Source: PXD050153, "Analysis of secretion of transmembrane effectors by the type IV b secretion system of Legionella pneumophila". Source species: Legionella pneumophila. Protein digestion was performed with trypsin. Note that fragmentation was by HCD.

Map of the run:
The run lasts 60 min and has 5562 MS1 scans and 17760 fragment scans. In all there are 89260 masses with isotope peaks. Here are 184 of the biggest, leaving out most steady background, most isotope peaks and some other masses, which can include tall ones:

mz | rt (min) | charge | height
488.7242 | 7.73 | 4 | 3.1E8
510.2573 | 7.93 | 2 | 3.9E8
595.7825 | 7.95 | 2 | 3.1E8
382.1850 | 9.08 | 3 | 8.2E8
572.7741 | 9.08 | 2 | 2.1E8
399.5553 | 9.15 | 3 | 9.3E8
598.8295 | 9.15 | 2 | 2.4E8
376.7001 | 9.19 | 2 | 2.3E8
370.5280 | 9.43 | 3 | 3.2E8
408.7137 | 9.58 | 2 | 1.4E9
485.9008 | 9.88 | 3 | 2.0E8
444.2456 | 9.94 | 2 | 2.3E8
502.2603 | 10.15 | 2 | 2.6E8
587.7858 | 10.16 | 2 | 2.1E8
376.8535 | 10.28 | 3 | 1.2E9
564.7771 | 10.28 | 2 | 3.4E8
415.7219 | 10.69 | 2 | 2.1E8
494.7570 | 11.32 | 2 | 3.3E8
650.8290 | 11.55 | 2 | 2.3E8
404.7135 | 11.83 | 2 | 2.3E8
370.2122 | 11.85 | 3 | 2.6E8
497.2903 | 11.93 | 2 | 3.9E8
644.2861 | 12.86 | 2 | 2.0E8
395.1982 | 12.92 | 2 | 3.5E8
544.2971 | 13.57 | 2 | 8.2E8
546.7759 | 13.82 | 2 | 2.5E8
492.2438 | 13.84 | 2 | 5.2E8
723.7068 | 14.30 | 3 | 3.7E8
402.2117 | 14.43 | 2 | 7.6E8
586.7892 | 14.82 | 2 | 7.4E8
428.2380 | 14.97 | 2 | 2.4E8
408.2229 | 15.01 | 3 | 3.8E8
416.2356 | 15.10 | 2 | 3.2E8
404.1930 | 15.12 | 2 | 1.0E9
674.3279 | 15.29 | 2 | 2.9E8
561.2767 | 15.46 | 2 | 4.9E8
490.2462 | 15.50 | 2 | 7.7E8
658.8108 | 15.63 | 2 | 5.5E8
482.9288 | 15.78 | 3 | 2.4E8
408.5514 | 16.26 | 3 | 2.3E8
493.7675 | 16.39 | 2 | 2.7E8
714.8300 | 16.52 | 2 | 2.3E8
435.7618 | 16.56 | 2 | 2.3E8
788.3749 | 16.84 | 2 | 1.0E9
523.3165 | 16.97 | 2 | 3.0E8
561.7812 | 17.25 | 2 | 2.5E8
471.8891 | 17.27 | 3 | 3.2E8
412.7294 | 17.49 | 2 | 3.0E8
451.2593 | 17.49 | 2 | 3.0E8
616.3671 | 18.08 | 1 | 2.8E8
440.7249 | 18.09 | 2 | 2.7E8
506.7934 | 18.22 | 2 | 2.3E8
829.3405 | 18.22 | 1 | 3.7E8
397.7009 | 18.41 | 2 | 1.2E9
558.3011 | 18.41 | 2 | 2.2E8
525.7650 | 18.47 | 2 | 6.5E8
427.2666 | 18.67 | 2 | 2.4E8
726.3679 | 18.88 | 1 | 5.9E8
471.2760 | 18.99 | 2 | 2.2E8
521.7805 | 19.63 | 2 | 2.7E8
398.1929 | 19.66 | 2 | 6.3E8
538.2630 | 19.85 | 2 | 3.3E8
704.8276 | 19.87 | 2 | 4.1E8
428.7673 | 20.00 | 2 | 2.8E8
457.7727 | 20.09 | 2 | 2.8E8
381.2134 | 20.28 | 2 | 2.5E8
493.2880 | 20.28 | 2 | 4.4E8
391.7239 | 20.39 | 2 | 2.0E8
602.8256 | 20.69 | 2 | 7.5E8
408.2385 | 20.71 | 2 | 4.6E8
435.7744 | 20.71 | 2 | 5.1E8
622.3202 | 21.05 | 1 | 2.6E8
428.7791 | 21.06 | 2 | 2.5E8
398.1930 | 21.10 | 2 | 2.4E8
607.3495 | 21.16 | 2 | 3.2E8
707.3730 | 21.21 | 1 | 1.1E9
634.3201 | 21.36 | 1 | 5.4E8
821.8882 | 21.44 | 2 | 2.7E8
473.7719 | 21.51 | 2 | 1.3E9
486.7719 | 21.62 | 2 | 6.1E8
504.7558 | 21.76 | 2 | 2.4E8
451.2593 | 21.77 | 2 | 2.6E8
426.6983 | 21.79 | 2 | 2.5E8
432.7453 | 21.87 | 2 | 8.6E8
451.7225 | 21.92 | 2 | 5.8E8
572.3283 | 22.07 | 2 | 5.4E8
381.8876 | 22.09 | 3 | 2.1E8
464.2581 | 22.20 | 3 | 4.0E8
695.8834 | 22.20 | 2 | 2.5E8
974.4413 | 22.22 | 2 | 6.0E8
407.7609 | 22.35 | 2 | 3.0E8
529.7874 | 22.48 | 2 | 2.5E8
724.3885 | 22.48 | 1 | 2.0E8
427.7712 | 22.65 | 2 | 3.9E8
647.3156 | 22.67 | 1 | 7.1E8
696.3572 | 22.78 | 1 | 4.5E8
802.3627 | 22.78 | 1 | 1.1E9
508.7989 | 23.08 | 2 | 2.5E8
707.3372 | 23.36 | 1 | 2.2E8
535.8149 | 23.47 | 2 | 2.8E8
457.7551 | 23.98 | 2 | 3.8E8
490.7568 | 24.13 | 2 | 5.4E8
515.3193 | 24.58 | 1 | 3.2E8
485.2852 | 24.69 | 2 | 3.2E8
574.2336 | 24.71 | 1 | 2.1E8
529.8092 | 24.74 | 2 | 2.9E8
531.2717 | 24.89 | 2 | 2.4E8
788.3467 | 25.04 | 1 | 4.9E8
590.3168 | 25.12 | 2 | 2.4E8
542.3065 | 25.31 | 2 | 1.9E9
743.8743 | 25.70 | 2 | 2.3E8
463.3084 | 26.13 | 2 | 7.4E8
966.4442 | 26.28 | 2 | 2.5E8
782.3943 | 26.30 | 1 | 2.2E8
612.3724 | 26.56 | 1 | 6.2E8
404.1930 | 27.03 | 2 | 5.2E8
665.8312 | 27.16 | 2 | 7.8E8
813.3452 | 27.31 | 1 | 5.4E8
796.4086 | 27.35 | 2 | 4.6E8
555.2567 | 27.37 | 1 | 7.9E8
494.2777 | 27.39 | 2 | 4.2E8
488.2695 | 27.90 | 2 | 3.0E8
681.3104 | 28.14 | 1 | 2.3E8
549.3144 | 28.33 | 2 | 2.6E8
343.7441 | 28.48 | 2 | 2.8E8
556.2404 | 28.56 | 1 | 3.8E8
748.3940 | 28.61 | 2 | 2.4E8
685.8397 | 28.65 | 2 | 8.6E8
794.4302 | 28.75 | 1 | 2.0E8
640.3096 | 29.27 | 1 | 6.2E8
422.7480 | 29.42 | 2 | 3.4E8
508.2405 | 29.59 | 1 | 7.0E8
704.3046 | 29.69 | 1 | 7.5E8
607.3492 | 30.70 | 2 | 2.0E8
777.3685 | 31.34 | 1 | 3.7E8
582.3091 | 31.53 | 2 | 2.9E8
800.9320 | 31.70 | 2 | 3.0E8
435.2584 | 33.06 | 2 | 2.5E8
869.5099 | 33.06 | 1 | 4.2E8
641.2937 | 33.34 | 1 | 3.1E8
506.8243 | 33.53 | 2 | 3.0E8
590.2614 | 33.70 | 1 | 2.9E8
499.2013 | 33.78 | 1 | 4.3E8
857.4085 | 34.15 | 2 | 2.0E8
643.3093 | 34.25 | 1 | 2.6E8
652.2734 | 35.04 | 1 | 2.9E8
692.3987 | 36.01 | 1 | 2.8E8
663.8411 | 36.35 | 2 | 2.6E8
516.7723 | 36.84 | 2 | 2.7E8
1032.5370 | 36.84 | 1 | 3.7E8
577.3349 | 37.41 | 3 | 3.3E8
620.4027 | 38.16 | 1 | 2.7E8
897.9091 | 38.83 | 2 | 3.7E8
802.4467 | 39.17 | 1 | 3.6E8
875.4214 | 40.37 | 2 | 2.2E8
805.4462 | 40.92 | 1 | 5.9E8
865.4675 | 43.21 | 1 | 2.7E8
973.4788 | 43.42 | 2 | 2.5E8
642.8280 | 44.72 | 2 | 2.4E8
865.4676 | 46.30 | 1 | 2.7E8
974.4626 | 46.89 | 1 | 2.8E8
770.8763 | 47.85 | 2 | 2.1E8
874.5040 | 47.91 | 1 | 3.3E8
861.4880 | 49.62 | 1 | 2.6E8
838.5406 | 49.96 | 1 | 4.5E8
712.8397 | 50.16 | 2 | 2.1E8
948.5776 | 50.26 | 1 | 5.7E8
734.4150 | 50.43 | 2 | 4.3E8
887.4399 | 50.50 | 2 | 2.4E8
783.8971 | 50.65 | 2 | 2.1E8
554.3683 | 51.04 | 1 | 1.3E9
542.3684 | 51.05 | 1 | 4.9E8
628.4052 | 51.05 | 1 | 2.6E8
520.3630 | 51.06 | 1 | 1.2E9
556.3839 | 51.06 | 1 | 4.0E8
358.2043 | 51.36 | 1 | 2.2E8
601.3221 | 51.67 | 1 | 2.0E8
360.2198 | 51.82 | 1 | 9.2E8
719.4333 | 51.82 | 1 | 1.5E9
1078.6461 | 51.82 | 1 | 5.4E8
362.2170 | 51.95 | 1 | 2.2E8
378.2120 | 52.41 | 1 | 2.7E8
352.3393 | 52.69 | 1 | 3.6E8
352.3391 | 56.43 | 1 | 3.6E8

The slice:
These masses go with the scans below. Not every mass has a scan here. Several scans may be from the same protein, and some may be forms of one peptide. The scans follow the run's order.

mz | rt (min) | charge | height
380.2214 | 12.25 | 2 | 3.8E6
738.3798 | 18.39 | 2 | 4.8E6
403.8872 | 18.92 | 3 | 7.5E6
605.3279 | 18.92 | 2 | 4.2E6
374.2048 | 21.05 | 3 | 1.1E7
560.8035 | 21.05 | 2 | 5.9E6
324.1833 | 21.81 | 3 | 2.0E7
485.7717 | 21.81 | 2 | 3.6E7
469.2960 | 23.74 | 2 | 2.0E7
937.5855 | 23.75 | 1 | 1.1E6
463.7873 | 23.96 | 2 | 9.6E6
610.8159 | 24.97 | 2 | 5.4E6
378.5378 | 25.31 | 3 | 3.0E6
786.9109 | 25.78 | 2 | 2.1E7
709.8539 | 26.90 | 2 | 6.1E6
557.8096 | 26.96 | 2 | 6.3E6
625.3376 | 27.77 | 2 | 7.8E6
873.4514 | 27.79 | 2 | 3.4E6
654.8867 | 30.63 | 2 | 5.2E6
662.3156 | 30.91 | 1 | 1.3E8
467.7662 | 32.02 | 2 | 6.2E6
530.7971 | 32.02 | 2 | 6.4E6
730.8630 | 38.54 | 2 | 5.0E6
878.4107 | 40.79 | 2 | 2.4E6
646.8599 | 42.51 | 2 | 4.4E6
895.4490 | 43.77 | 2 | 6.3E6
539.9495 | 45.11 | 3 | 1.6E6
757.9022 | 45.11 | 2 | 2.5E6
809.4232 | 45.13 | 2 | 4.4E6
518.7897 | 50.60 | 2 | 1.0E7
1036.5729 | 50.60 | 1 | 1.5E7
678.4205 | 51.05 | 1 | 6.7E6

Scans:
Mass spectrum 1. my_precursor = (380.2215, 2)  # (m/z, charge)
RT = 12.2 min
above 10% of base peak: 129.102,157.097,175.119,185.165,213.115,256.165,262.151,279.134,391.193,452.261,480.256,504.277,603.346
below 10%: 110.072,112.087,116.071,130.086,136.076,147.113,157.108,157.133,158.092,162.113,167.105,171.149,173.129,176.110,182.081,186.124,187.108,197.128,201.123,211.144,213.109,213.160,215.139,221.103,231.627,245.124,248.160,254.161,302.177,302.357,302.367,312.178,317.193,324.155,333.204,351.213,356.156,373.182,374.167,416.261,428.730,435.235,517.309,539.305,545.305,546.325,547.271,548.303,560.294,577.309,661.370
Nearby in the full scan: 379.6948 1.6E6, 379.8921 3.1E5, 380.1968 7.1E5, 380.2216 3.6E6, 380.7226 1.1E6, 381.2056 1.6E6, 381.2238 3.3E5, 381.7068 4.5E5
Candidate peptides: {"GVVIESR": 0.95}
Protein: Translation initiation factor IF-2 (infB, Q5ZRV4)
Fragment matches: 129.10 -> a2; 603.35 -> y5; 504.28 -> y4; 391.19 -> y3; 185.17 -> internal VI-CO; 262.15 -> y2; 157.10 -> b2; 175.12 -> y1; 256.17 -> b3; 213.16 -> internal VI; 373.18 -> y3-H2O; 158.09 -> y1-NH3; 157.11 -> y1-H2O; 245.12 -> y2-NH3; 374.17 -> y3-NH3; 112.09 -> immonium R-NH3; 302.18 -> y5(2+)

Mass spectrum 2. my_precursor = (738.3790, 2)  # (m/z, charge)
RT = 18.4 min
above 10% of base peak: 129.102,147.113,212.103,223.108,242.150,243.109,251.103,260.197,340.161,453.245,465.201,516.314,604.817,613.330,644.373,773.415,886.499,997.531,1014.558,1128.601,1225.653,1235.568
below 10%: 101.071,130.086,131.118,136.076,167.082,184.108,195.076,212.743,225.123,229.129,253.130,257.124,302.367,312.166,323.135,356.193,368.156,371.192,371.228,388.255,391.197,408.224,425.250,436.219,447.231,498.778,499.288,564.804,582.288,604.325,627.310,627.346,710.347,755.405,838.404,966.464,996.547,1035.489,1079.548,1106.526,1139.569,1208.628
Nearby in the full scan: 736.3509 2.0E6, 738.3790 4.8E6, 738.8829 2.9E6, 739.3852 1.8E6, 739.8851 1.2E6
Candidate peptides: {"SYPNQIEQQQLK": 0.99}
Protein: SidA (Q6RCR9)
Fragment matches: 613.33 -> y10(2+); 223.11 -> a2; 773.42 -> y6; 340.16 -> internal PNQ; 212.10 -> internal PN; 886.50 -> y7; 1225.65 -> y10; 1014.56 -> y8; 604.82 -> y10-NH3(2+); 1128.60 -> y9; 644.37 -> y5; 147.11 -> y1; 260.20 -> y2; 453.25 -> internal PNQI; 129.10 -> y1-H2O; 242.15 -> internal QI; 997.53 -> y8-NH3; 516.31 -> y4; 243.11 -> internal NQ; 251.10 -> b2; 388.26 -> y3; 582.29 -> internal PNQIE; 755.41 -> y6-H2O; 101.07 -> immonium Q; 184.11 -> internal PN-CO; 627.35 -> y5-NH3; 229.13 -> internal QQ-CO; 130.09 -> y1-NH3; 136.08 -> immonium Y; 371.23 -> y3-NH3; 499.29 -> y4-NH3; 710.35 -> internal PNQIEQ; 371.19 -> internal QIE; 356.19 -> internal NQI; 1208.63 -> y10-NH3; 996.55 -> y8-H2O; 604.33 -> y10-H2O(2+); 257.12 -> internal QQ; 498.78 -> y8-H2O(2+); 564.80 -> y9(2+)

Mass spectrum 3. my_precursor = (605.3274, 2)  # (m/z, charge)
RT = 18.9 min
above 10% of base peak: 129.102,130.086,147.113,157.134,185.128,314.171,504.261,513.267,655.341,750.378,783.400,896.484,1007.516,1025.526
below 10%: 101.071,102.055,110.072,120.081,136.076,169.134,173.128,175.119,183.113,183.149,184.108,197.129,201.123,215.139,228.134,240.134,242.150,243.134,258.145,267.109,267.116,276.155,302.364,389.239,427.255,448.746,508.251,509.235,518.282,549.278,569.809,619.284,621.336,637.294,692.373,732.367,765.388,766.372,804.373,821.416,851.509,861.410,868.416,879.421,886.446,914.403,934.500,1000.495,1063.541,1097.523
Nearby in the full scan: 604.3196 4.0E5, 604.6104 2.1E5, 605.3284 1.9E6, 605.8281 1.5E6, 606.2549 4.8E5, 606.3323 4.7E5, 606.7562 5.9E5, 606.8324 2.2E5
Candidate peptides: {"AIELQHELEK": 0.99}
Protein: SidA (Q6RCR9)
Fragment matches: 157.13 -> a2; 185.13 -> b2; 1025.53 -> y8; 896.48 -> y7; 655.34 -> y5; 314.17 -> b3; 147.11 -> y1; 504.26 -> y8-H2O(2+); 129.10 -> y1-H2O; 783.40 -> y6; 513.27 -> y8(2+); 1007.52 -> y8-H2O; 130.09 -> y1-NH3; 766.37 -> y6-NH3; 569.81 -> y9(2+); 518.28 -> y4; 389.24 -> y3; 215.14 -> internal IE-CO; 258.15 -> y2-H2O; 821.42 -> b7; 243.13 -> internal IE; 276.16 -> y2; 110.07 -> immonium H; 765.39 -> y6-H2O; 1063.54 -> b9; 508.25 -> internal ELQH; 102.06 -> immonium E; 101.07 -> immonium Q; 934.50 -> b8; 448.75 -> y7(2+); 427.26 -> b4; 509.24 -> internal HELE; 692.37 -> b6; 267.11 -> internal HE; 242.15 -> internal LQ

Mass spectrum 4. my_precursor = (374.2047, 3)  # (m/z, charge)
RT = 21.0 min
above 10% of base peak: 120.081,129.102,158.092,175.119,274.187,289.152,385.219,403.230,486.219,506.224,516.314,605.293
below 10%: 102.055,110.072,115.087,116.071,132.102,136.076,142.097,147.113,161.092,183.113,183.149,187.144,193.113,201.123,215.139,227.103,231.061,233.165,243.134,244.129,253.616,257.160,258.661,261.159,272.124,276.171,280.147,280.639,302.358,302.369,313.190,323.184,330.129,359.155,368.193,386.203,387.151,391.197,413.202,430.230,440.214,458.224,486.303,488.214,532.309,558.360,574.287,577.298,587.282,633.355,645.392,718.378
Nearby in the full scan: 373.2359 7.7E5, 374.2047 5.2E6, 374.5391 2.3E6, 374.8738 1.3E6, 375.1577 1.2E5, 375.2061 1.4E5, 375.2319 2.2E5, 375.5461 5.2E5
Candidate peptides: {"FKDDVLEVR": 0.99}
Protein: Translation initiation factor IF-2 (infB, Q5ZRV4)
Fragment matches: 403.23 -> y3; 274.19 -> y2; 516.31 -> y4; 120.08 -> immonium F; 175.12 -> y1; 506.22 -> b4; 605.29 -> b5; 385.22 -> y3-H2O; 158.09 -> y1-NH3; 215.14 -> internal LE-CO; 253.62 -> b4(2+); 276.17 -> b2; 458.22 -> internal KDDV; 577.30 -> a5; 330.13 -> internal DDV; 391.20 -> b3; 257.16 -> y2-NH3; 243.13 -> internal LE; 102.06 -> immonium E; 258.66 -> y4(2+); 359.16 -> internal KDD; 231.06 -> internal DD; 193.11 -> y3-H2O(2+); 488.21 -> b4-H2O; 587.28 -> b5-H2O; 386.20 -> y3-NH3; 244.13 -> internal KD; 718.38 -> b6

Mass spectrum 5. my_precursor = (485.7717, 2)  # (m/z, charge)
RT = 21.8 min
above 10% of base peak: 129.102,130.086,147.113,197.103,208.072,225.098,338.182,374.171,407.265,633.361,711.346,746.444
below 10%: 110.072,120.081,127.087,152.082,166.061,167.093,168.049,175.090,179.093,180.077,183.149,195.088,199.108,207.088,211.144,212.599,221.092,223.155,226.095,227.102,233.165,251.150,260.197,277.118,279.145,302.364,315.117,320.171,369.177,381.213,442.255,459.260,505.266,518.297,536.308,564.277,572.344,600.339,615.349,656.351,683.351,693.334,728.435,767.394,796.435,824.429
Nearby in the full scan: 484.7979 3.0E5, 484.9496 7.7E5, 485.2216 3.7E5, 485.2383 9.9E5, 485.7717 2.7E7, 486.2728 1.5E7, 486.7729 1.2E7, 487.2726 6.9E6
Candidate peptides: {"SHLPEFIK": 0.99}
Protein: CvpA family protein (JBJ86_01945, A0AAN5PHC4)
Fragment matches: 225.10 -> b2; 633.36 -> y5; 338.18 -> b3; 746.44 -> y6; 374.17 -> internal PEF; 147.11 -> y1; 130.09 -> y1-NH3; 129.10 -> y1-H2O; 197.10 -> a2; 407.27 -> y3; 711.35 -> b6; 120.08 -> immonium F; 227.10 -> internal PE; 320.17 -> b3-H2O; 260.20 -> y2; 564.28 -> b5; 110.07 -> immonium H; 207.09 -> b2-H2O; 251.15 -> internal HL; 442.26 -> y7(2+); 223.16 -> internal HL-CO; 683.35 -> a6; 728.44 -> y6-H2O; 536.31 -> y4; 824.43 -> b7; 199.11 -> internal PE-CO; 211.14 -> internal LP; 518.30 -> y4-H2O; 796.44 -> a7; 277.12 -> internal EF; 615.35 -> y5-H2O; 183.15 -> internal LP-CO; 693.33 -> b6-H2O

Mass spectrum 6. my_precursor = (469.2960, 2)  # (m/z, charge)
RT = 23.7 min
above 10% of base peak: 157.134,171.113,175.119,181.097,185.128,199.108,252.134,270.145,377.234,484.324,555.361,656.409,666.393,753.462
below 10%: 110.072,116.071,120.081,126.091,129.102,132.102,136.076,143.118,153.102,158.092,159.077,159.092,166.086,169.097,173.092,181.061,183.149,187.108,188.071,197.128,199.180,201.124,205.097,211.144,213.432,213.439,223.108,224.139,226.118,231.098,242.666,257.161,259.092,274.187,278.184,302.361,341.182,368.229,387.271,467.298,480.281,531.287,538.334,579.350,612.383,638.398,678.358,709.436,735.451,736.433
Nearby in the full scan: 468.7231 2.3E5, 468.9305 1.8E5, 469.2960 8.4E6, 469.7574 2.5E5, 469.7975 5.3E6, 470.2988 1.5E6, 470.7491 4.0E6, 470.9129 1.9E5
Candidate peptides: {"ALPTAPIVR": 0.99}
Protein: Translation initiation factor IF-2 (infB, Q5ZRV4)
Fragment matches: 753.46 -> y7; 377.23 -> y7(2+); 656.41 -> y6; 555.36 -> y5; 484.32 -> y4; 157.13 -> a2; 199.11 -> internal PT; 171.11 -> internal PT-CO; 252.13 -> internal PTA-H2O; 181.10 -> internal PT-H2O; 185.13 -> b2; 175.12 -> y1; 270.15 -> internal PTA; 242.67 -> y4(2+); 735.45 -> y7-H2O; 467.30 -> y4-NH3; 638.40 -> y6-H2O; 368.23 -> y7-H2O(2+); 211.14 -> internal LP; 257.16 -> y2-NH3; 274.19 -> y2; 538.33 -> y5-NH3; 278.18 -> y5(2+); 579.35 -> internal PTAPIV; 736.43 -> y7-NH3; 480.28 -> internal PTAPI; 387.27 -> y3; 183.15 -> internal LP-CO; 158.09 -> y1-NH3; 173.09 -> internal TA; 169.10 -> internal AP

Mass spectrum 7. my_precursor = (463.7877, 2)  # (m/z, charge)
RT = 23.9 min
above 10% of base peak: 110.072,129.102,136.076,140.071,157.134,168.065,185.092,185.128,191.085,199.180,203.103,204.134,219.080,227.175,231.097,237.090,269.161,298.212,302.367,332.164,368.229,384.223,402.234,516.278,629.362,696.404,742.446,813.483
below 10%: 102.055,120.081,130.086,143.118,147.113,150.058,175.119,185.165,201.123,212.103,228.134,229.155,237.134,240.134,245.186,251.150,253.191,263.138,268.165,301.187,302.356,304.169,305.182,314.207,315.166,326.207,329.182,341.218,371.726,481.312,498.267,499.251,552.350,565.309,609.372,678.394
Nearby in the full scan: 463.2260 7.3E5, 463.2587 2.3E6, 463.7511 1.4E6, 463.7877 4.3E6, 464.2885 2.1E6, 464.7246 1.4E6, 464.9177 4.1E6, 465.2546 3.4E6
Candidate peptides: {"IALINPTGK": 0.99}
Protein: SidA (Q6RCR9)
Fragment matches: 742.45 -> y7; 157.13 -> a2; 185.13 -> b2; 402.23 -> y4; 516.28 -> y5; 813.48 -> y8; 199.18 -> internal LI-CO; 629.36 -> y6; 227.18 -> internal LI; 298.21 -> b3; 129.10 -> y1-H2O; 384.22 -> y4-H2O; 204.13 -> y2; 499.25 -> y5-NH3; 341.22 -> internal LIN; 147.11 -> y1; 498.27 -> y5-H2O; 228.13 -> internal IN; 212.10 -> internal NP; 305.18 -> y3; 371.73 -> y7(2+); 130.09 -> y1-NH3

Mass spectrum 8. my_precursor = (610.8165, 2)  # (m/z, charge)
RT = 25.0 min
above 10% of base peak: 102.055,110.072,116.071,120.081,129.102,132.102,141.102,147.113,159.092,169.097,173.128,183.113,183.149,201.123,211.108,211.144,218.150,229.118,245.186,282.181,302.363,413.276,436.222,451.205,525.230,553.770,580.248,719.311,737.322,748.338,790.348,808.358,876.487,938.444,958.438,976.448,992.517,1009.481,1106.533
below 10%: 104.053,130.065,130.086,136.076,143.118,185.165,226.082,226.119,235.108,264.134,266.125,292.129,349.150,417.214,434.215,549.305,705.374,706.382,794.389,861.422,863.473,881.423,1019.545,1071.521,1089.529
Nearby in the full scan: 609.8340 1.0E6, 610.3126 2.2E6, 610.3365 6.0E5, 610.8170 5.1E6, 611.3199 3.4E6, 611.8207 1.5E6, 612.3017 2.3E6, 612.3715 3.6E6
Candidate peptides: {"LPAGSNMISMAK via the M+1 peak": 0.99}
Protein: Tryptophan/tyrosine permease (C3928_03945, A0A2S6F3G4)
Fragment matches: 201.12 -> y2-NH3; 553.77 -> y11(2+); 1009.48 -> y10; 938.44 -> y9; 183.15 -> a2; 436.22 -> y4; 129.10 -> y1-H2O; 211.14 -> b2; 147.11 -> y1; 218.15 -> y2; 282.18 -> b3; 1106.53 -> y11; 130.09 -> y1-NH3; 226.12 -> internal PAG; 549.31 -> y5; 104.05 -> immonium M; 881.42 -> y8; 794.39 -> y7

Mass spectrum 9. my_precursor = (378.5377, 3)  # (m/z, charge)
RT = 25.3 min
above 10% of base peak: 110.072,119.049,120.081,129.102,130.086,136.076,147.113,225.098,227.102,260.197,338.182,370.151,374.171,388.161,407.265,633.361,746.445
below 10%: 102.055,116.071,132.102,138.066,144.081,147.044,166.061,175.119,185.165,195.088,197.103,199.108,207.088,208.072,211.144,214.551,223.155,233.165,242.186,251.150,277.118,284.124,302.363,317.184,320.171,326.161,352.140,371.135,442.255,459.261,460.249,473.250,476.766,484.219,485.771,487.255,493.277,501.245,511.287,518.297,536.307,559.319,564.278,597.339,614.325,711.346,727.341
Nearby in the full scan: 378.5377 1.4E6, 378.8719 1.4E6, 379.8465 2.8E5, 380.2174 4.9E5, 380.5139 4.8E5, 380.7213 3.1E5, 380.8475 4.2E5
Compared with scan 5, this peptide measures about 163.06 Da heavier. The peaks in common include scan 5's y1, y2, y3, y4, y5, y6 and y7(2+). Moved by the same mass: scan 5's b2 to 388.16 (b3 here), b3 to 501.25 (b4 here), b5 to 727.34 (b6 here).
Candidate peptides: {"YSHLPEFIK": 0.99}
Protein: CvpA family protein (JBJ86_01945, A0AAN5PHC4)
Fragment matches: 136.08 -> immonium Y; 225.10 -> internal SH; 633.36 -> y5; 147.11 -> y1; 388.16 -> b3; 338.18 -> internal SHL; 120.08 -> immonium F; 110.07 -> immonium H; 129.10 -> y1-H2O; 374.17 -> internal PEF; 130.09 -> y1-NH3; 746.45 -> y6; 407.27 -> y3; 370.15 -> b3-H2O; 227.10 -> internal PE; 260.20 -> y2; 518.30 -> y4-H2O; 317.18 -> y5(2+); 485.77 -> y8(2+); 501.25 -> b4; 536.31 -> y4; 487.26 -> internal LPEF; 251.15 -> internal HL; 197.10 -> internal SH-CO; 223.16 -> internal HL-CO; 102.06 -> immonium E; 442.26 -> y7(2+); 473.25 -> a4; 277.12 -> internal EF; 207.09 -> internal SH-H2O; 320.17 -> internal SHL-H2O; 199.11 -> internal PE-CO; 476.77 -> y8-H2O(2+); 242.19 -> y2-H2O; 727.34 -> b6; 211.14 -> internal LP

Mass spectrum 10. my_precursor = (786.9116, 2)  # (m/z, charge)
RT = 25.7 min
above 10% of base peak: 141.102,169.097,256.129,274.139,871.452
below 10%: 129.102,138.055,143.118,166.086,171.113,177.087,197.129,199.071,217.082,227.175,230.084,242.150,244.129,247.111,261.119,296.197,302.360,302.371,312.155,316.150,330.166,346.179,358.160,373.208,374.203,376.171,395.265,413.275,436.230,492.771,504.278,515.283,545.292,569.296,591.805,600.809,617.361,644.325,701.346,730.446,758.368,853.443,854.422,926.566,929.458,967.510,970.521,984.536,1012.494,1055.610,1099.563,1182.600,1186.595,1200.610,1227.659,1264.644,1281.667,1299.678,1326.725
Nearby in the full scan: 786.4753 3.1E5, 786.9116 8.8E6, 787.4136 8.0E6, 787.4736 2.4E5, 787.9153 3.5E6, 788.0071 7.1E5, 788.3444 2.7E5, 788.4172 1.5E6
Candidate peptides: {"AVDKTENIIDTVPAS": 0.99}
Protein: CvpA family protein (JBJ86_01945, A0AAN5PHC4)
Fragment matches: 274.14 -> y3; 169.10 -> internal PA; 871.45 -> b8; 141.10 -> internal PA-CO; 256.13 -> y3-H2O; 1299.68 -> b12; 1182.60 -> b11-H2O; 1281.67 -> b12-H2O; 984.54 -> b9; 758.37 -> b7; 312.16 -> internal IDT-H2O; 1099.56 -> b10; 143.12 -> a2; 600.81 -> b11(2+); 1200.61 -> b11; 177.09 -> y2; 171.11 -> b2; 644.33 -> b6; 217.08 -> internal DT; 436.23 -> b8(2+); 854.42 -> b8-NH3; 373.21 -> y4; 492.77 -> b9(2+); 199.07 -> internal DT-H2O; 853.44 -> b8-H2O; 967.51 -> b9-NH3; 330.17 -> internal IDT; 591.81 -> b11-H2O(2+); 515.28 -> b5; 316.15 -> internal DTV; 244.13 -> internal DK; 227.18 -> internal II; 197.13 -> internal VP
Looks chimeric with: VM[Oxidation]VGDEPVIIQQTK (2+), giving 247.11 -> b2; 346.18 -> b3; 504.28 -> y4; 617.36 -> y5; 730.45 -> y6; 926.57 -> y8; 1055.61 -> y9; 1227.66 -> y11; 1326.73 -> y12

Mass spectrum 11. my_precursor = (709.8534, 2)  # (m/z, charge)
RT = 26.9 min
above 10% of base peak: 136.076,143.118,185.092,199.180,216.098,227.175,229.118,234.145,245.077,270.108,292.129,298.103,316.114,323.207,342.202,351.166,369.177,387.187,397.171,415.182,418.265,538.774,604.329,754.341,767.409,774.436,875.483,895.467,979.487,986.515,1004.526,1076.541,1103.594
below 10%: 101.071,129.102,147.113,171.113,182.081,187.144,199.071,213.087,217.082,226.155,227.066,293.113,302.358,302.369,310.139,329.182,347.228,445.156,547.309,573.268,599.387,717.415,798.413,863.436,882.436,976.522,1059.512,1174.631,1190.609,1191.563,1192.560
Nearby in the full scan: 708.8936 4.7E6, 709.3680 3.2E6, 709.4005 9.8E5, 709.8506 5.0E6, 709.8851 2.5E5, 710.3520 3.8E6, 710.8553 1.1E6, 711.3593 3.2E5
Candidate peptides: {"EDAVETGLGEAISK": 0.99}
Protein: Translation initiation factor IF-2 (infB, Q5ZRV4)
Fragment matches: 1004.53 -> y10; 316.11 -> b3; 875.48 -> y9; 774.44 -> y8; 245.08 -> b2; 604.33 -> y6; 234.15 -> y2; 298.10 -> b3-H2O; 986.52 -> y10-H2O; 1103.59 -> y11; 397.17 -> b4-H2O; 418.27 -> y4; 415.18 -> b4; 387.19 -> a4; 143.12 -> internal AV-CO; 229.12 -> internal VE; 717.42 -> y7; 171.11 -> internal AV; 329.18 -> internal TGLG; 347.23 -> y3; 227.07 -> b2-H2O; 129.10 -> y1-H2O; 1174.63 -> y12; 147.11 -> y1; 217.08 -> a2; 547.31 -> y5

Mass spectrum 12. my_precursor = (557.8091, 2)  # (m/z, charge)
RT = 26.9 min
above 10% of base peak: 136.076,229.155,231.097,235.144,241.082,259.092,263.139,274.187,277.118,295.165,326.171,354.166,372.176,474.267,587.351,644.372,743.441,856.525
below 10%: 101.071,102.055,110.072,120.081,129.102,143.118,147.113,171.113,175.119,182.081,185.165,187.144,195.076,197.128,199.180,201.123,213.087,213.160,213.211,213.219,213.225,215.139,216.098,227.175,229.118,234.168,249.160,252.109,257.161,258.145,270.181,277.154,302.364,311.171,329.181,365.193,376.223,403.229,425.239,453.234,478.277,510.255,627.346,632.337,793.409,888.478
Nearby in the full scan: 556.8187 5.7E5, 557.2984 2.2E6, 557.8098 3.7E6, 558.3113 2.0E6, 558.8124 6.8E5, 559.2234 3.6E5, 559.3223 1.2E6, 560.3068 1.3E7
Candidate peptides: {"EEIVGIAEVR": 0.99}
Protein: Translation initiation factor IF-2 (infB, Q5ZRV4)
Fragment matches: 644.37 -> y6; 743.44 -> y7; 259.09 -> b2; 474.27 -> y4; 856.53 -> y8; 354.17 -> b3-H2O; 274.19 -> y2; 231.10 -> a2; 241.08 -> b2-H2O; 372.18 -> b3; 587.35 -> y5; 175.12 -> y1; 185.17 -> internal IV-CO; 453.23 -> b4-H2O; 510.26 -> b5-H2O; 143.12 -> internal GI-CO; 102.06 -> a1; 403.23 -> y3; 213.16 -> internal IV; 257.16 -> y2-NH3; 229.12 -> internal EV; 201.12 -> internal EV-CO; 627.35 -> y6-NH3; 171.11 -> internal GI; 270.18 -> internal IVG

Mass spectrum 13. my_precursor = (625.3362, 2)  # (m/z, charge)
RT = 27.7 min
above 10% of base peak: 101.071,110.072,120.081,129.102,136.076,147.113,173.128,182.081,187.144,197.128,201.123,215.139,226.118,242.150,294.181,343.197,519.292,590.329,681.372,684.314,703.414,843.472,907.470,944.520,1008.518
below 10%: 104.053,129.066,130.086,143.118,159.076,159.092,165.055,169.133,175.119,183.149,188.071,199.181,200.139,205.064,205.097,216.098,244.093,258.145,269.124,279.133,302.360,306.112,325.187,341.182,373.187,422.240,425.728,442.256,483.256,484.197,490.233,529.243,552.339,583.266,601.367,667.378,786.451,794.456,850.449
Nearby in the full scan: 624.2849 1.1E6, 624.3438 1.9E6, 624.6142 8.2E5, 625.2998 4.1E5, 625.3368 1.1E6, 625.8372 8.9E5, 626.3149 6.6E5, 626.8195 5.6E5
Candidate peptides: {"GALTGM[Oxidation]LAPQFK": 0.99}
Protein: Translation initiation factor IF-2 (infB, Q5ZRV4)
Fragment matches: 519.29 -> y4; 590.33 -> y5; 907.47 -> y8; 703.41 -> y6; 843.47 -> y8-CH4SO; 242.15 -> b3; 294.18 -> y2; 1008.52 -> y9; 215.14 -> internal LT; 129.10 -> y1-H2O; 187.14 -> internal LT-CO; 120.08 -> immonium F; 944.52 -> y9-CH4SO; 147.11 -> y1; 226.12 -> internal PQ; 197.13 -> internal LT-H2O; 343.20 -> b4; 101.07 -> a2; 850.45 -> y7; 130.09 -> y1-NH3; 159.08 -> internal TG; 129.07 -> b2; 373.19 -> internal PQF; 325.19 -> b4-H2O; 306.11 -> internal TGM[Oxidation]; 667.38 -> b8-CH4SO; 425.73 -> y7(2+); 422.24 -> y3; 205.06 -> internal GM[Oxidation]; 104.05 -> immonium M; 529.24 -> b6-H2O; 483.26 -> b6-CH4SO; 786.45 -> y7-CH4SO

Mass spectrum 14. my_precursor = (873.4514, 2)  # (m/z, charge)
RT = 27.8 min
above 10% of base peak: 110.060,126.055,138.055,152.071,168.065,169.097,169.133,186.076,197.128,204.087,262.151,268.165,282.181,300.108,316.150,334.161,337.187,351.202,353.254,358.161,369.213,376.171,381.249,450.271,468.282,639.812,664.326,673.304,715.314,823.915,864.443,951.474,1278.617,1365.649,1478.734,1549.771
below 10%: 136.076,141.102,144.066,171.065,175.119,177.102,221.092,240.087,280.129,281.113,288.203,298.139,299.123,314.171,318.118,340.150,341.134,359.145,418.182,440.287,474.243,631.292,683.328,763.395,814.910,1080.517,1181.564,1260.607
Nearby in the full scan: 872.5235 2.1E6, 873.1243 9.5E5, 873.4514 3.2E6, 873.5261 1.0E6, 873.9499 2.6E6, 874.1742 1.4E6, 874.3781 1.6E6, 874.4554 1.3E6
Candidate peptides: {"VPALSPTESTVSSLDSR": 0.99}
Protein: SidA (Q6RCR9)
Fragment matches: 1278.62 -> y12; 1365.65 -> y13; 262.15 -> y2; 268.17 -> b3; 282.18 -> internal PAL; 823.92 -> y16(2+); 468.28 -> b5; 169.10 -> internal PA; 353.25 -> a4; 197.13 -> b2; 369.21 -> internal PALS; 316.15 -> internal SLD; 381.25 -> b4; 951.47 -> y9; 639.81 -> y12(2+); 864.44 -> y8; 169.13 -> a2; 664.33 -> y6; 450.27 -> b5-H2O; 1478.73 -> y14; 1549.77 -> y15; 1080.52 -> y10; 1181.56 -> y11; 175.12 -> y1; 440.29 -> a5; 298.14 -> internal SLD-H2O; 683.33 -> y13(2+); 814.91 -> y16-H2O(2+); 141.10 -> internal PA-CO; 763.40 -> y7; 1260.61 -> y12-H2O

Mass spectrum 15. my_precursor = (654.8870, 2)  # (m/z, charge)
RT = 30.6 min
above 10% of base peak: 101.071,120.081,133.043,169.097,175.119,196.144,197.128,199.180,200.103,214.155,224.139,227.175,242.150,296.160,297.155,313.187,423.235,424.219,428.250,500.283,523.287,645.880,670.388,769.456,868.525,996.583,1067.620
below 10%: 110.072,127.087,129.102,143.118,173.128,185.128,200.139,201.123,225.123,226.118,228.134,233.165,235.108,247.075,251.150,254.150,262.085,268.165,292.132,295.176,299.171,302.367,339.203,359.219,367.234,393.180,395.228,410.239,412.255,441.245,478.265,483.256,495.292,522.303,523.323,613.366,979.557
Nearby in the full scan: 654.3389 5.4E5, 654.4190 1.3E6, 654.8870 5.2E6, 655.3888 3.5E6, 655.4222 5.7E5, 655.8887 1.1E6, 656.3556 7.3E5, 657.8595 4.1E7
Candidate peptides: {"QLAQVVGIPVER": 0.99}
Protein: Translation initiation factor IF-2 (infB, Q5ZRV4)
Fragment matches: 769.46 -> y7; 670.39 -> y6; 500.28 -> y4; 1067.62 -> y10; 868.53 -> y8; 645.88 -> precursor-H2O(2+); 313.19 -> b3; 214.16 -> a2; 996.58 -> y9; 242.15 -> b2; 424.22 -> b4-NH3; 200.10 -> internal AQ; 175.12 -> y1; 523.29 -> b5-NH3; 197.13 -> internal PV; 296.16 -> b3-NH3; 224.14 -> b2-H2O; 423.24 -> b4-H2O; 101.07 -> a1; 268.17 -> internal GIP; 483.26 -> y4-NH3; 441.25 -> b4; 295.18 -> b3-H2O; 522.30 -> b5-H2O; 299.17 -> internal AQV; 613.37 -> y5; 225.12 -> b2-NH3; 185.13 -> internal LA; 979.56 -> y9-NH3; 228.13 -> internal QV; 200.14 -> internal QV-CO; 367.23 -> internal VGIP; 412.26 -> internal LAQV

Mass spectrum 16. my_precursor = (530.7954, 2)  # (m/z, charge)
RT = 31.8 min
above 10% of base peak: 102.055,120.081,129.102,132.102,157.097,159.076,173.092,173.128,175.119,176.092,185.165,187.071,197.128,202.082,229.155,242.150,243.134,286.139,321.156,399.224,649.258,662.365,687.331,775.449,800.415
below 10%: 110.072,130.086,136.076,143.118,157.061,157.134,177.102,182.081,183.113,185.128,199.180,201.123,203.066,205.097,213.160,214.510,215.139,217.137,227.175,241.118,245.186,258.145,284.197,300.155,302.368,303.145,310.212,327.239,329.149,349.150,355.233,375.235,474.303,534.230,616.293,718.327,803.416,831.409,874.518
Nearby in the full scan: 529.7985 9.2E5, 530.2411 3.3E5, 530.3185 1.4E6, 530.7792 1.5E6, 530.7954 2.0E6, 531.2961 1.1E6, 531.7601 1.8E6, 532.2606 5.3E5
Candidate peptides: {"DAVIMGVISR": 0.99}
Protein: Tryptophan/tyrosine permease (C3928_03945, A0A2S6F3G4)
Fragment matches: 286.14 -> b3; 662.37 -> y6; 775.45 -> y7; 187.07 -> b2; 159.08 -> a2; 399.22 -> b4; 175.12 -> y1; 258.15 -> a3; 375.24 -> y3; 874.52 -> y8; 474.30 -> y4; 284.20 -> internal AVI

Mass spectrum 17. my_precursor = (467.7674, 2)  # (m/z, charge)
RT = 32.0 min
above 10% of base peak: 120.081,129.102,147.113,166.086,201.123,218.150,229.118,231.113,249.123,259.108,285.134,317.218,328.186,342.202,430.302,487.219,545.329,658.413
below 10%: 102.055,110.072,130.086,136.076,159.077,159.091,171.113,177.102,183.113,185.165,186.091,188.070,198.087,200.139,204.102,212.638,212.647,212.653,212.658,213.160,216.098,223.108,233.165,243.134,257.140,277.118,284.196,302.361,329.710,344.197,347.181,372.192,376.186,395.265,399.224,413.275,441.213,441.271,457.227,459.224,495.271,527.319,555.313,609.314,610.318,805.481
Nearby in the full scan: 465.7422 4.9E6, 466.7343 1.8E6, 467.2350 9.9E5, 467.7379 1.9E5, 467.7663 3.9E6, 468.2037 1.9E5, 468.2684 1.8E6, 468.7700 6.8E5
Candidate peptides: {"EFIDLVAK": 0.99}
Protein: SidA (Q6RCR9)
Fragment matches: 545.33 -> y5; 218.15 -> y2; 120.08 -> immonium F; 658.41 -> y6; 249.12 -> a2; 229.12 -> internal ID; 430.30 -> y4; 317.22 -> y3; 147.11 -> y1; 487.22 -> b4-H2O; 328.19 -> internal DLV; 129.10 -> y1-H2O; 342.20 -> internal IDL; 259.11 -> b2-H2O; 201.12 -> y2-NH3; 130.09 -> y1-NH3; 399.22 -> internal DLVA; 200.14 -> y2-H2O; 185.17 -> internal LV-CO; 102.06 -> a1; 372.19 -> b3-H2O; 277.12 -> b2; 213.16 -> internal LV; 441.27 -> internal IDLV; 805.48 -> y7; 527.32 -> y5-H2O; 329.71 -> y6(2+); 284.20 -> internal LVA; 171.11 -> internal VA; 413.28 -> y4-NH3; 376.19 -> internal FID

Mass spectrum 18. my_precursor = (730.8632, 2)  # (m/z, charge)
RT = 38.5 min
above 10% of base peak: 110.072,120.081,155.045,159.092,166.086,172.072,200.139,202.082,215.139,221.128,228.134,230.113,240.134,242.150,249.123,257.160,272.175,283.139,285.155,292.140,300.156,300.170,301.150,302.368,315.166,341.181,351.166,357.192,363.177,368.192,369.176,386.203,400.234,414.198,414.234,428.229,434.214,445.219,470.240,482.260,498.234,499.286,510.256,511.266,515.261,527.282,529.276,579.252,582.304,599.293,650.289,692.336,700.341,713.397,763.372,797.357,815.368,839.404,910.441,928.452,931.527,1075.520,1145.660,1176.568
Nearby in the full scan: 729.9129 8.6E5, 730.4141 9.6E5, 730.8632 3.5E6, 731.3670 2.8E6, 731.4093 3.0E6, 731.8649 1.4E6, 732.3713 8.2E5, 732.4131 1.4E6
Candidate peptides: {"GNITFLDTPGHAAF": 0.99}
Protein: Translation initiation factor IF-2 (infB, Q5ZRV4)
Fragment matches: 172.07 -> b2; 599.29 -> y6; 700.34 -> y7; 928.45 -> y9; 285.16 -> b3; 1075.52 -> y10; 386.20 -> b4; 434.21 -> internal PGHAA; 228.13 -> internal NI; 120.08 -> immonium F; 1176.57 -> y11; 815.37 -> y8; 368.19 -> b4-H2O; 369.18 -> b4-NH3; 363.18 -> internal PGHA; 215.14 -> internal IT; 257.16 -> a3; 515.26 -> b5-H2O; 166.09 -> y1; 910.44 -> y9-H2O; 249.12 -> internal TF; 797.36 -> y8-H2O; 155.05 -> b2-NH3; 110.07 -> immonium H; 221.13 -> internal TF-CO; 292.14 -> internal PGH; 200.14 -> internal NI-CO; 445.22 -> y4

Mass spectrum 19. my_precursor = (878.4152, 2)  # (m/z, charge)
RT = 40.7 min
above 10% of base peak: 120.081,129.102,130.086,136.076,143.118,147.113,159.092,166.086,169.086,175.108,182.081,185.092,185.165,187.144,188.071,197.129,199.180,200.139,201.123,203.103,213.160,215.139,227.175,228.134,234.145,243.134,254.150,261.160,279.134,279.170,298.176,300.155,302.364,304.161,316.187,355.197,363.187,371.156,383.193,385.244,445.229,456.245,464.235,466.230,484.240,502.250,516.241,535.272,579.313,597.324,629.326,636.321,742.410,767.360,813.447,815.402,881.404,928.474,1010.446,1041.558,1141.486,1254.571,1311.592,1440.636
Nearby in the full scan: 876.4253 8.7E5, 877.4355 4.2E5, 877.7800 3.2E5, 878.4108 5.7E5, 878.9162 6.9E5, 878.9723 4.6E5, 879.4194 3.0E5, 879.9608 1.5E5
Candidate peptides: {"TTIEGIMENMTATESK": 0.99}
Protein: Translation initiation factor IF-2 (infB, Q5ZRV4)
Fragment matches: 1141.49 -> y10; 298.18 -> b3-H2O; 1311.59 -> y12; 203.10 -> b2; 1010.45 -> y9; 185.09 -> b2-H2O; 243.13 -> internal IE; 300.16 -> internal IEG; 215.14 -> internal TI; 881.40 -> y8; 636.32 -> y6; 234.15 -> y2; 535.27 -> y5; 484.24 -> b5-H2O; 464.24 -> y4; 1440.64 -> y13; 175.11 -> a2; 129.10 -> y1-H2O; 130.09 -> y1-NH3; 767.36 -> y7; 147.11 -> y1; 187.14 -> internal TI-CO; 597.32 -> b6-H2O; 502.25 -> b5; 1254.57 -> y11; 316.19 -> b3; 445.23 -> b4; 363.19 -> y3; 197.13 -> internal TI-H2O

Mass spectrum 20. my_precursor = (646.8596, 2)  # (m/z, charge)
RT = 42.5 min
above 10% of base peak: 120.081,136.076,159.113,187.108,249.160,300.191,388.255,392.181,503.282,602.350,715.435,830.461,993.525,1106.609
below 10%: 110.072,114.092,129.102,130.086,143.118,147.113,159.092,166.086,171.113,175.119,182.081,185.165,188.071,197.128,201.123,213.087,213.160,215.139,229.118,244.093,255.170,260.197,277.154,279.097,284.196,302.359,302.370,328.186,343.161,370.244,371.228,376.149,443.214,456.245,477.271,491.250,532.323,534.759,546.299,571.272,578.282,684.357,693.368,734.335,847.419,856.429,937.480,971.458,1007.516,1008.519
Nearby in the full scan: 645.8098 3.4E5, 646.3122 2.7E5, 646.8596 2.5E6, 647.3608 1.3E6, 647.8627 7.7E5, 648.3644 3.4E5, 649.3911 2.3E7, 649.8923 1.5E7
Candidate peptides: {"SVIYDIVDQIK": 0.99}
Protein: Translation initiation factor IF-2 (infB, Q5ZRV4)
Fragment matches: 159.11 -> a2; 187.11 -> b2; 993.53 -> y8; 830.46 -> y7; 1106.61 -> y9; 602.35 -> y5; 249.16 -> internal IY-CO; 300.19 -> b3; 715.44 -> y6; 503.28 -> y4; 392.18 -> internal IYD; 136.08 -> immonium Y; 388.26 -> y3; 277.15 -> internal IY; 229.12 -> internal DI; 343.16 -> internal VDQ; 371.23 -> y3-NH3; 147.11 -> y1; 201.12 -> internal DI-CO; 370.24 -> y3-H2O; 244.09 -> internal DQ; 129.10 -> y1-H2O; 456.25 -> internal IVDQ; 328.19 -> internal DIV; 260.20 -> y2; 130.09 -> y1-NH3; 279.10 -> internal YD; 491.25 -> internal VIYD; 213.16 -> internal VI; 185.17 -> internal VI-CO; 578.28 -> b5; 443.21 -> internal DIVD

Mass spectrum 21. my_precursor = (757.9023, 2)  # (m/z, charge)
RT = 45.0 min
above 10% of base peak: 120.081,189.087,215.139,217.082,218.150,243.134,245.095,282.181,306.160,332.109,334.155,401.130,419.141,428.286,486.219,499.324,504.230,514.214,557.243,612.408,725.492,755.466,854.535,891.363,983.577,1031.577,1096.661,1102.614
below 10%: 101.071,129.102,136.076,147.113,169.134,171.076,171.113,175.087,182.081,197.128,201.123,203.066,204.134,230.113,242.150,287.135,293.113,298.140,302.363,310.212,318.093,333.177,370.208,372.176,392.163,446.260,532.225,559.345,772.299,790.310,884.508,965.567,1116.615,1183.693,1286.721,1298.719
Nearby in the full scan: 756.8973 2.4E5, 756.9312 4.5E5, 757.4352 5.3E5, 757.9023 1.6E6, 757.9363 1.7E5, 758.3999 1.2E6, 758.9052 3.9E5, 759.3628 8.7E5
Candidate peptides: {"TDDSIEEIIAPLAK": 0.99}
Protein: SidA (Q6RCR9)
Fragment matches: 428.29 -> y4; 983.58 -> y9; 499.32 -> y5; 401.13 -> b4-H2O; 612.41 -> y6; 419.14 -> b4; 217.08 -> b2; 854.54 -> y8; 725.49 -> y7; 243.13 -> internal IE; 332.11 -> b3; 218.15 -> y2; 514.21 -> b5-H2O; 282.18 -> internal IAP; 215.14 -> internal IE-CO; 189.09 -> a2; 1096.66 -> y10; 504.23 -> a5; 203.07 -> internal DS; 372.18 -> internal IEE; 129.10 -> y1-H2O; 147.11 -> y1; 201.12 -> y2-NH3; 532.23 -> b5; 1298.72 -> y12; 318.09 -> internal DDS; 1183.69 -> y11; 790.31 -> b7; 965.57 -> y9-H2O; 772.30 -> b7-H2O

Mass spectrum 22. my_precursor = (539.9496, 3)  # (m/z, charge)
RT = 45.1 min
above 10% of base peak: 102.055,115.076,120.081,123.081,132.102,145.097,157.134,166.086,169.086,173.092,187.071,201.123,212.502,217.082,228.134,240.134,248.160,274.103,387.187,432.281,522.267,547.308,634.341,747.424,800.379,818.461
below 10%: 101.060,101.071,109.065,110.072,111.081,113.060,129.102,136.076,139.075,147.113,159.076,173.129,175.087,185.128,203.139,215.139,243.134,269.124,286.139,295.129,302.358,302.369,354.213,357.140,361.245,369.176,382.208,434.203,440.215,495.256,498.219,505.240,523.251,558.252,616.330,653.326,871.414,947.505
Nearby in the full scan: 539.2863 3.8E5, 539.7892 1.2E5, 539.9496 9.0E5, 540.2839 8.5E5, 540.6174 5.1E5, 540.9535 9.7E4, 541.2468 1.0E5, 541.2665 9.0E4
Candidate peptides: {"ADVQGSLEAISDALTK": 0.99}
Protein: Translation initiation factor IF-2 (infB, Q5ZRV4)
Fragment matches: 634.34 -> y6; 747.42 -> y7; 818.46 -> y8; 248.16 -> y2; 547.31 -> y5; 102.06 -> immonium E; 157.13 -> internal AI-CO; 432.28 -> y4; 228.13 -> internal VQ; 274.10 -> internal SDA; 800.38 -> b8; 201.12 -> internal SL; 187.07 -> b2; 387.19 -> internal GSLE; 947.51 -> y9; 129.10 -> y1-H2O; 361.25 -> y3; 147.11 -> y1; 159.08 -> a2; 653.33 -> b7-H2O; 243.13 -> internal LE; 286.14 -> b3; 101.07 -> immonium Q; 185.13 -> internal AI; 871.41 -> b9; 173.13 -> internal SL-CO; 558.25 -> b6; 616.33 -> y6-H2O; 215.14 -> internal LT

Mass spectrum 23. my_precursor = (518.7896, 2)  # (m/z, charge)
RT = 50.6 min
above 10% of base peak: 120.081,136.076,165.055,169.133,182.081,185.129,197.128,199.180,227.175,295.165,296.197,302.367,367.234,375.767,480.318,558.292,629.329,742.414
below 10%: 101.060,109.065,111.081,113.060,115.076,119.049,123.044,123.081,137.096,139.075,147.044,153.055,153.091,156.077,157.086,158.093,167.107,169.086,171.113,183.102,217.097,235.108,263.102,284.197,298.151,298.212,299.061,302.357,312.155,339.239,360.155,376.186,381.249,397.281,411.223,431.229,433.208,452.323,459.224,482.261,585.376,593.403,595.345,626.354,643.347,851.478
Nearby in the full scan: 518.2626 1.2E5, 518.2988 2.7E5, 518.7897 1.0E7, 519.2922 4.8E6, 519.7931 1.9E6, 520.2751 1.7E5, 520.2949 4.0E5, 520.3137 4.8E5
Candidate peptides: {"FDPVVALLY": 0.99}
Protein: CvpA family protein (JBJ86_01945, A0AAN5PHC4)
Fragment matches: 182.08 -> y1; 136.08 -> immonium Y; 367.23 -> internal PVVA; 629.33 -> b6; 296.20 -> internal PVV; 295.17 -> y2; 480.32 -> internal PVVAL; 120.08 -> immonium F; 742.41 -> b7; 558.29 -> b5; 263.10 -> b2; 235.11 -> a2; 360.16 -> b3; 284.20 -> internal VAL; 312.16 -> internal DPV; 459.22 -> b4; 593.40 -> internal PVVALL; 411.22 -> internal DPVV; 298.21 -> internal ALL; 431.23 -> a4; 397.28 -> internal VALL

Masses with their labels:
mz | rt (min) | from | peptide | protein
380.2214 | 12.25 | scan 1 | GVVIESR | infB
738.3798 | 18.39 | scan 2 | SYPNQIEQQQLK | SidA (Q6RCR9)
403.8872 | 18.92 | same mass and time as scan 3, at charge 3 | AIELQHELEK | SidA (Q6RCR9)
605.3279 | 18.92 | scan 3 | AIELQHELEK | SidA (Q6RCR9)
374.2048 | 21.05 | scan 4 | FKDDVLEVR | infB
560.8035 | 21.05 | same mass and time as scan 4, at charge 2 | FKDDVLEVR | infB
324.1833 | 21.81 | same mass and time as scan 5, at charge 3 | SHLPEFIK | CvpA family protein (A0AAN5PHC4)
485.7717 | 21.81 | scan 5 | SHLPEFIK | CvpA family protein (A0AAN5PHC4)
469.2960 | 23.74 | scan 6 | ALPTAPIVR | infB
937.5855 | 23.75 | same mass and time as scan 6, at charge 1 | ALPTAPIVR | infB
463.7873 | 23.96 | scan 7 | IALINPTGK | SidA (Q6RCR9)
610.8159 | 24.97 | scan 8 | LPAGSNMISMAK via the M+1 peak | Tryptophan/tyrosine permease (A0A2S6F3G4)
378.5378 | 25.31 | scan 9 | YSHLPEFIK | CvpA family protein (A0AAN5PHC4)
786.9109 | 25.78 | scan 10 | AVDKTENIIDTVPAS | CvpA family protein (A0AAN5PHC4)
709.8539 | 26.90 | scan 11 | EDAVETGLGEAISK | infB
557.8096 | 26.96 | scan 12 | EEIVGIAEVR | infB
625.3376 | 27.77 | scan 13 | GALTGM[Oxidation]LAPQFK | infB
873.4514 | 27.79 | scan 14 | VPALSPTESTVSSLDSR | SidA (Q6RCR9)
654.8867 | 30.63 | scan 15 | QLAQVVGIPVER | infB
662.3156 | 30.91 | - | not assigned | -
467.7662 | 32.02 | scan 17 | EFIDLVAK | SidA (Q6RCR9)
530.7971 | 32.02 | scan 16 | DAVIMGVISR | Tryptophan/tyrosine permease (A0A2S6F3G4)
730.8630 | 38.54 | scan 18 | GNITFLDTPGHAAF | infB
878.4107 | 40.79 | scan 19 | TTIEGIMENMTATESK | infB
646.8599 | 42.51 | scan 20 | SVIYDIVDQIK | infB
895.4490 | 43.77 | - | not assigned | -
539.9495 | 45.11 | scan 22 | ADVQGSLEAISDALTK | infB
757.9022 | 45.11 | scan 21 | TDDSIEEIIAPLAK | SidA (Q6RCR9)
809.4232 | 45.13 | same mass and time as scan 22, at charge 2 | ADVQGSLEAISDALTK | infB
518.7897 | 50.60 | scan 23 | FDPVVALLY | CvpA family protein (A0AAN5PHC4)
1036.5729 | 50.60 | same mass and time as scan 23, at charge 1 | FDPVVALLY | CvpA family protein (A0AAN5PHC4)
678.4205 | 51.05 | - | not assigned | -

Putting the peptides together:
- Scans 1, 4, 6, 11, 12, 13, 15, 18, 19, 20 and 22: 11 peptides of Translation initiation factor IF-2 (infB, Q5ZRV4). These scans cover residues 8-19, 279-287, 349-362, 417-430, 546-552, 651-666, 674-689, 748-780 and 827-835 of its 868 residues.
- Scans 2, 3, 7, 14, 17 and 21: 6 peptides of SidA (Q6RCR9). These scans cover residues 160-167, 184-205, 251-259, 280-293 and 419-435 of its 474 residues.
- Scans 5, 9, 10 and 23: 4 peptides of CvpA family protein (JBJ86_01945, A0AAN5PHC4). These scans cover residues 143-159 and 163-177 of its 177 residues.
- Scans 8 and 16: 2 peptides of Tryptophan/tyrosine permease (C3928_03945, A0A2S6F3G4). These scans cover residues 72-83 and 241-250 of its 408 residues.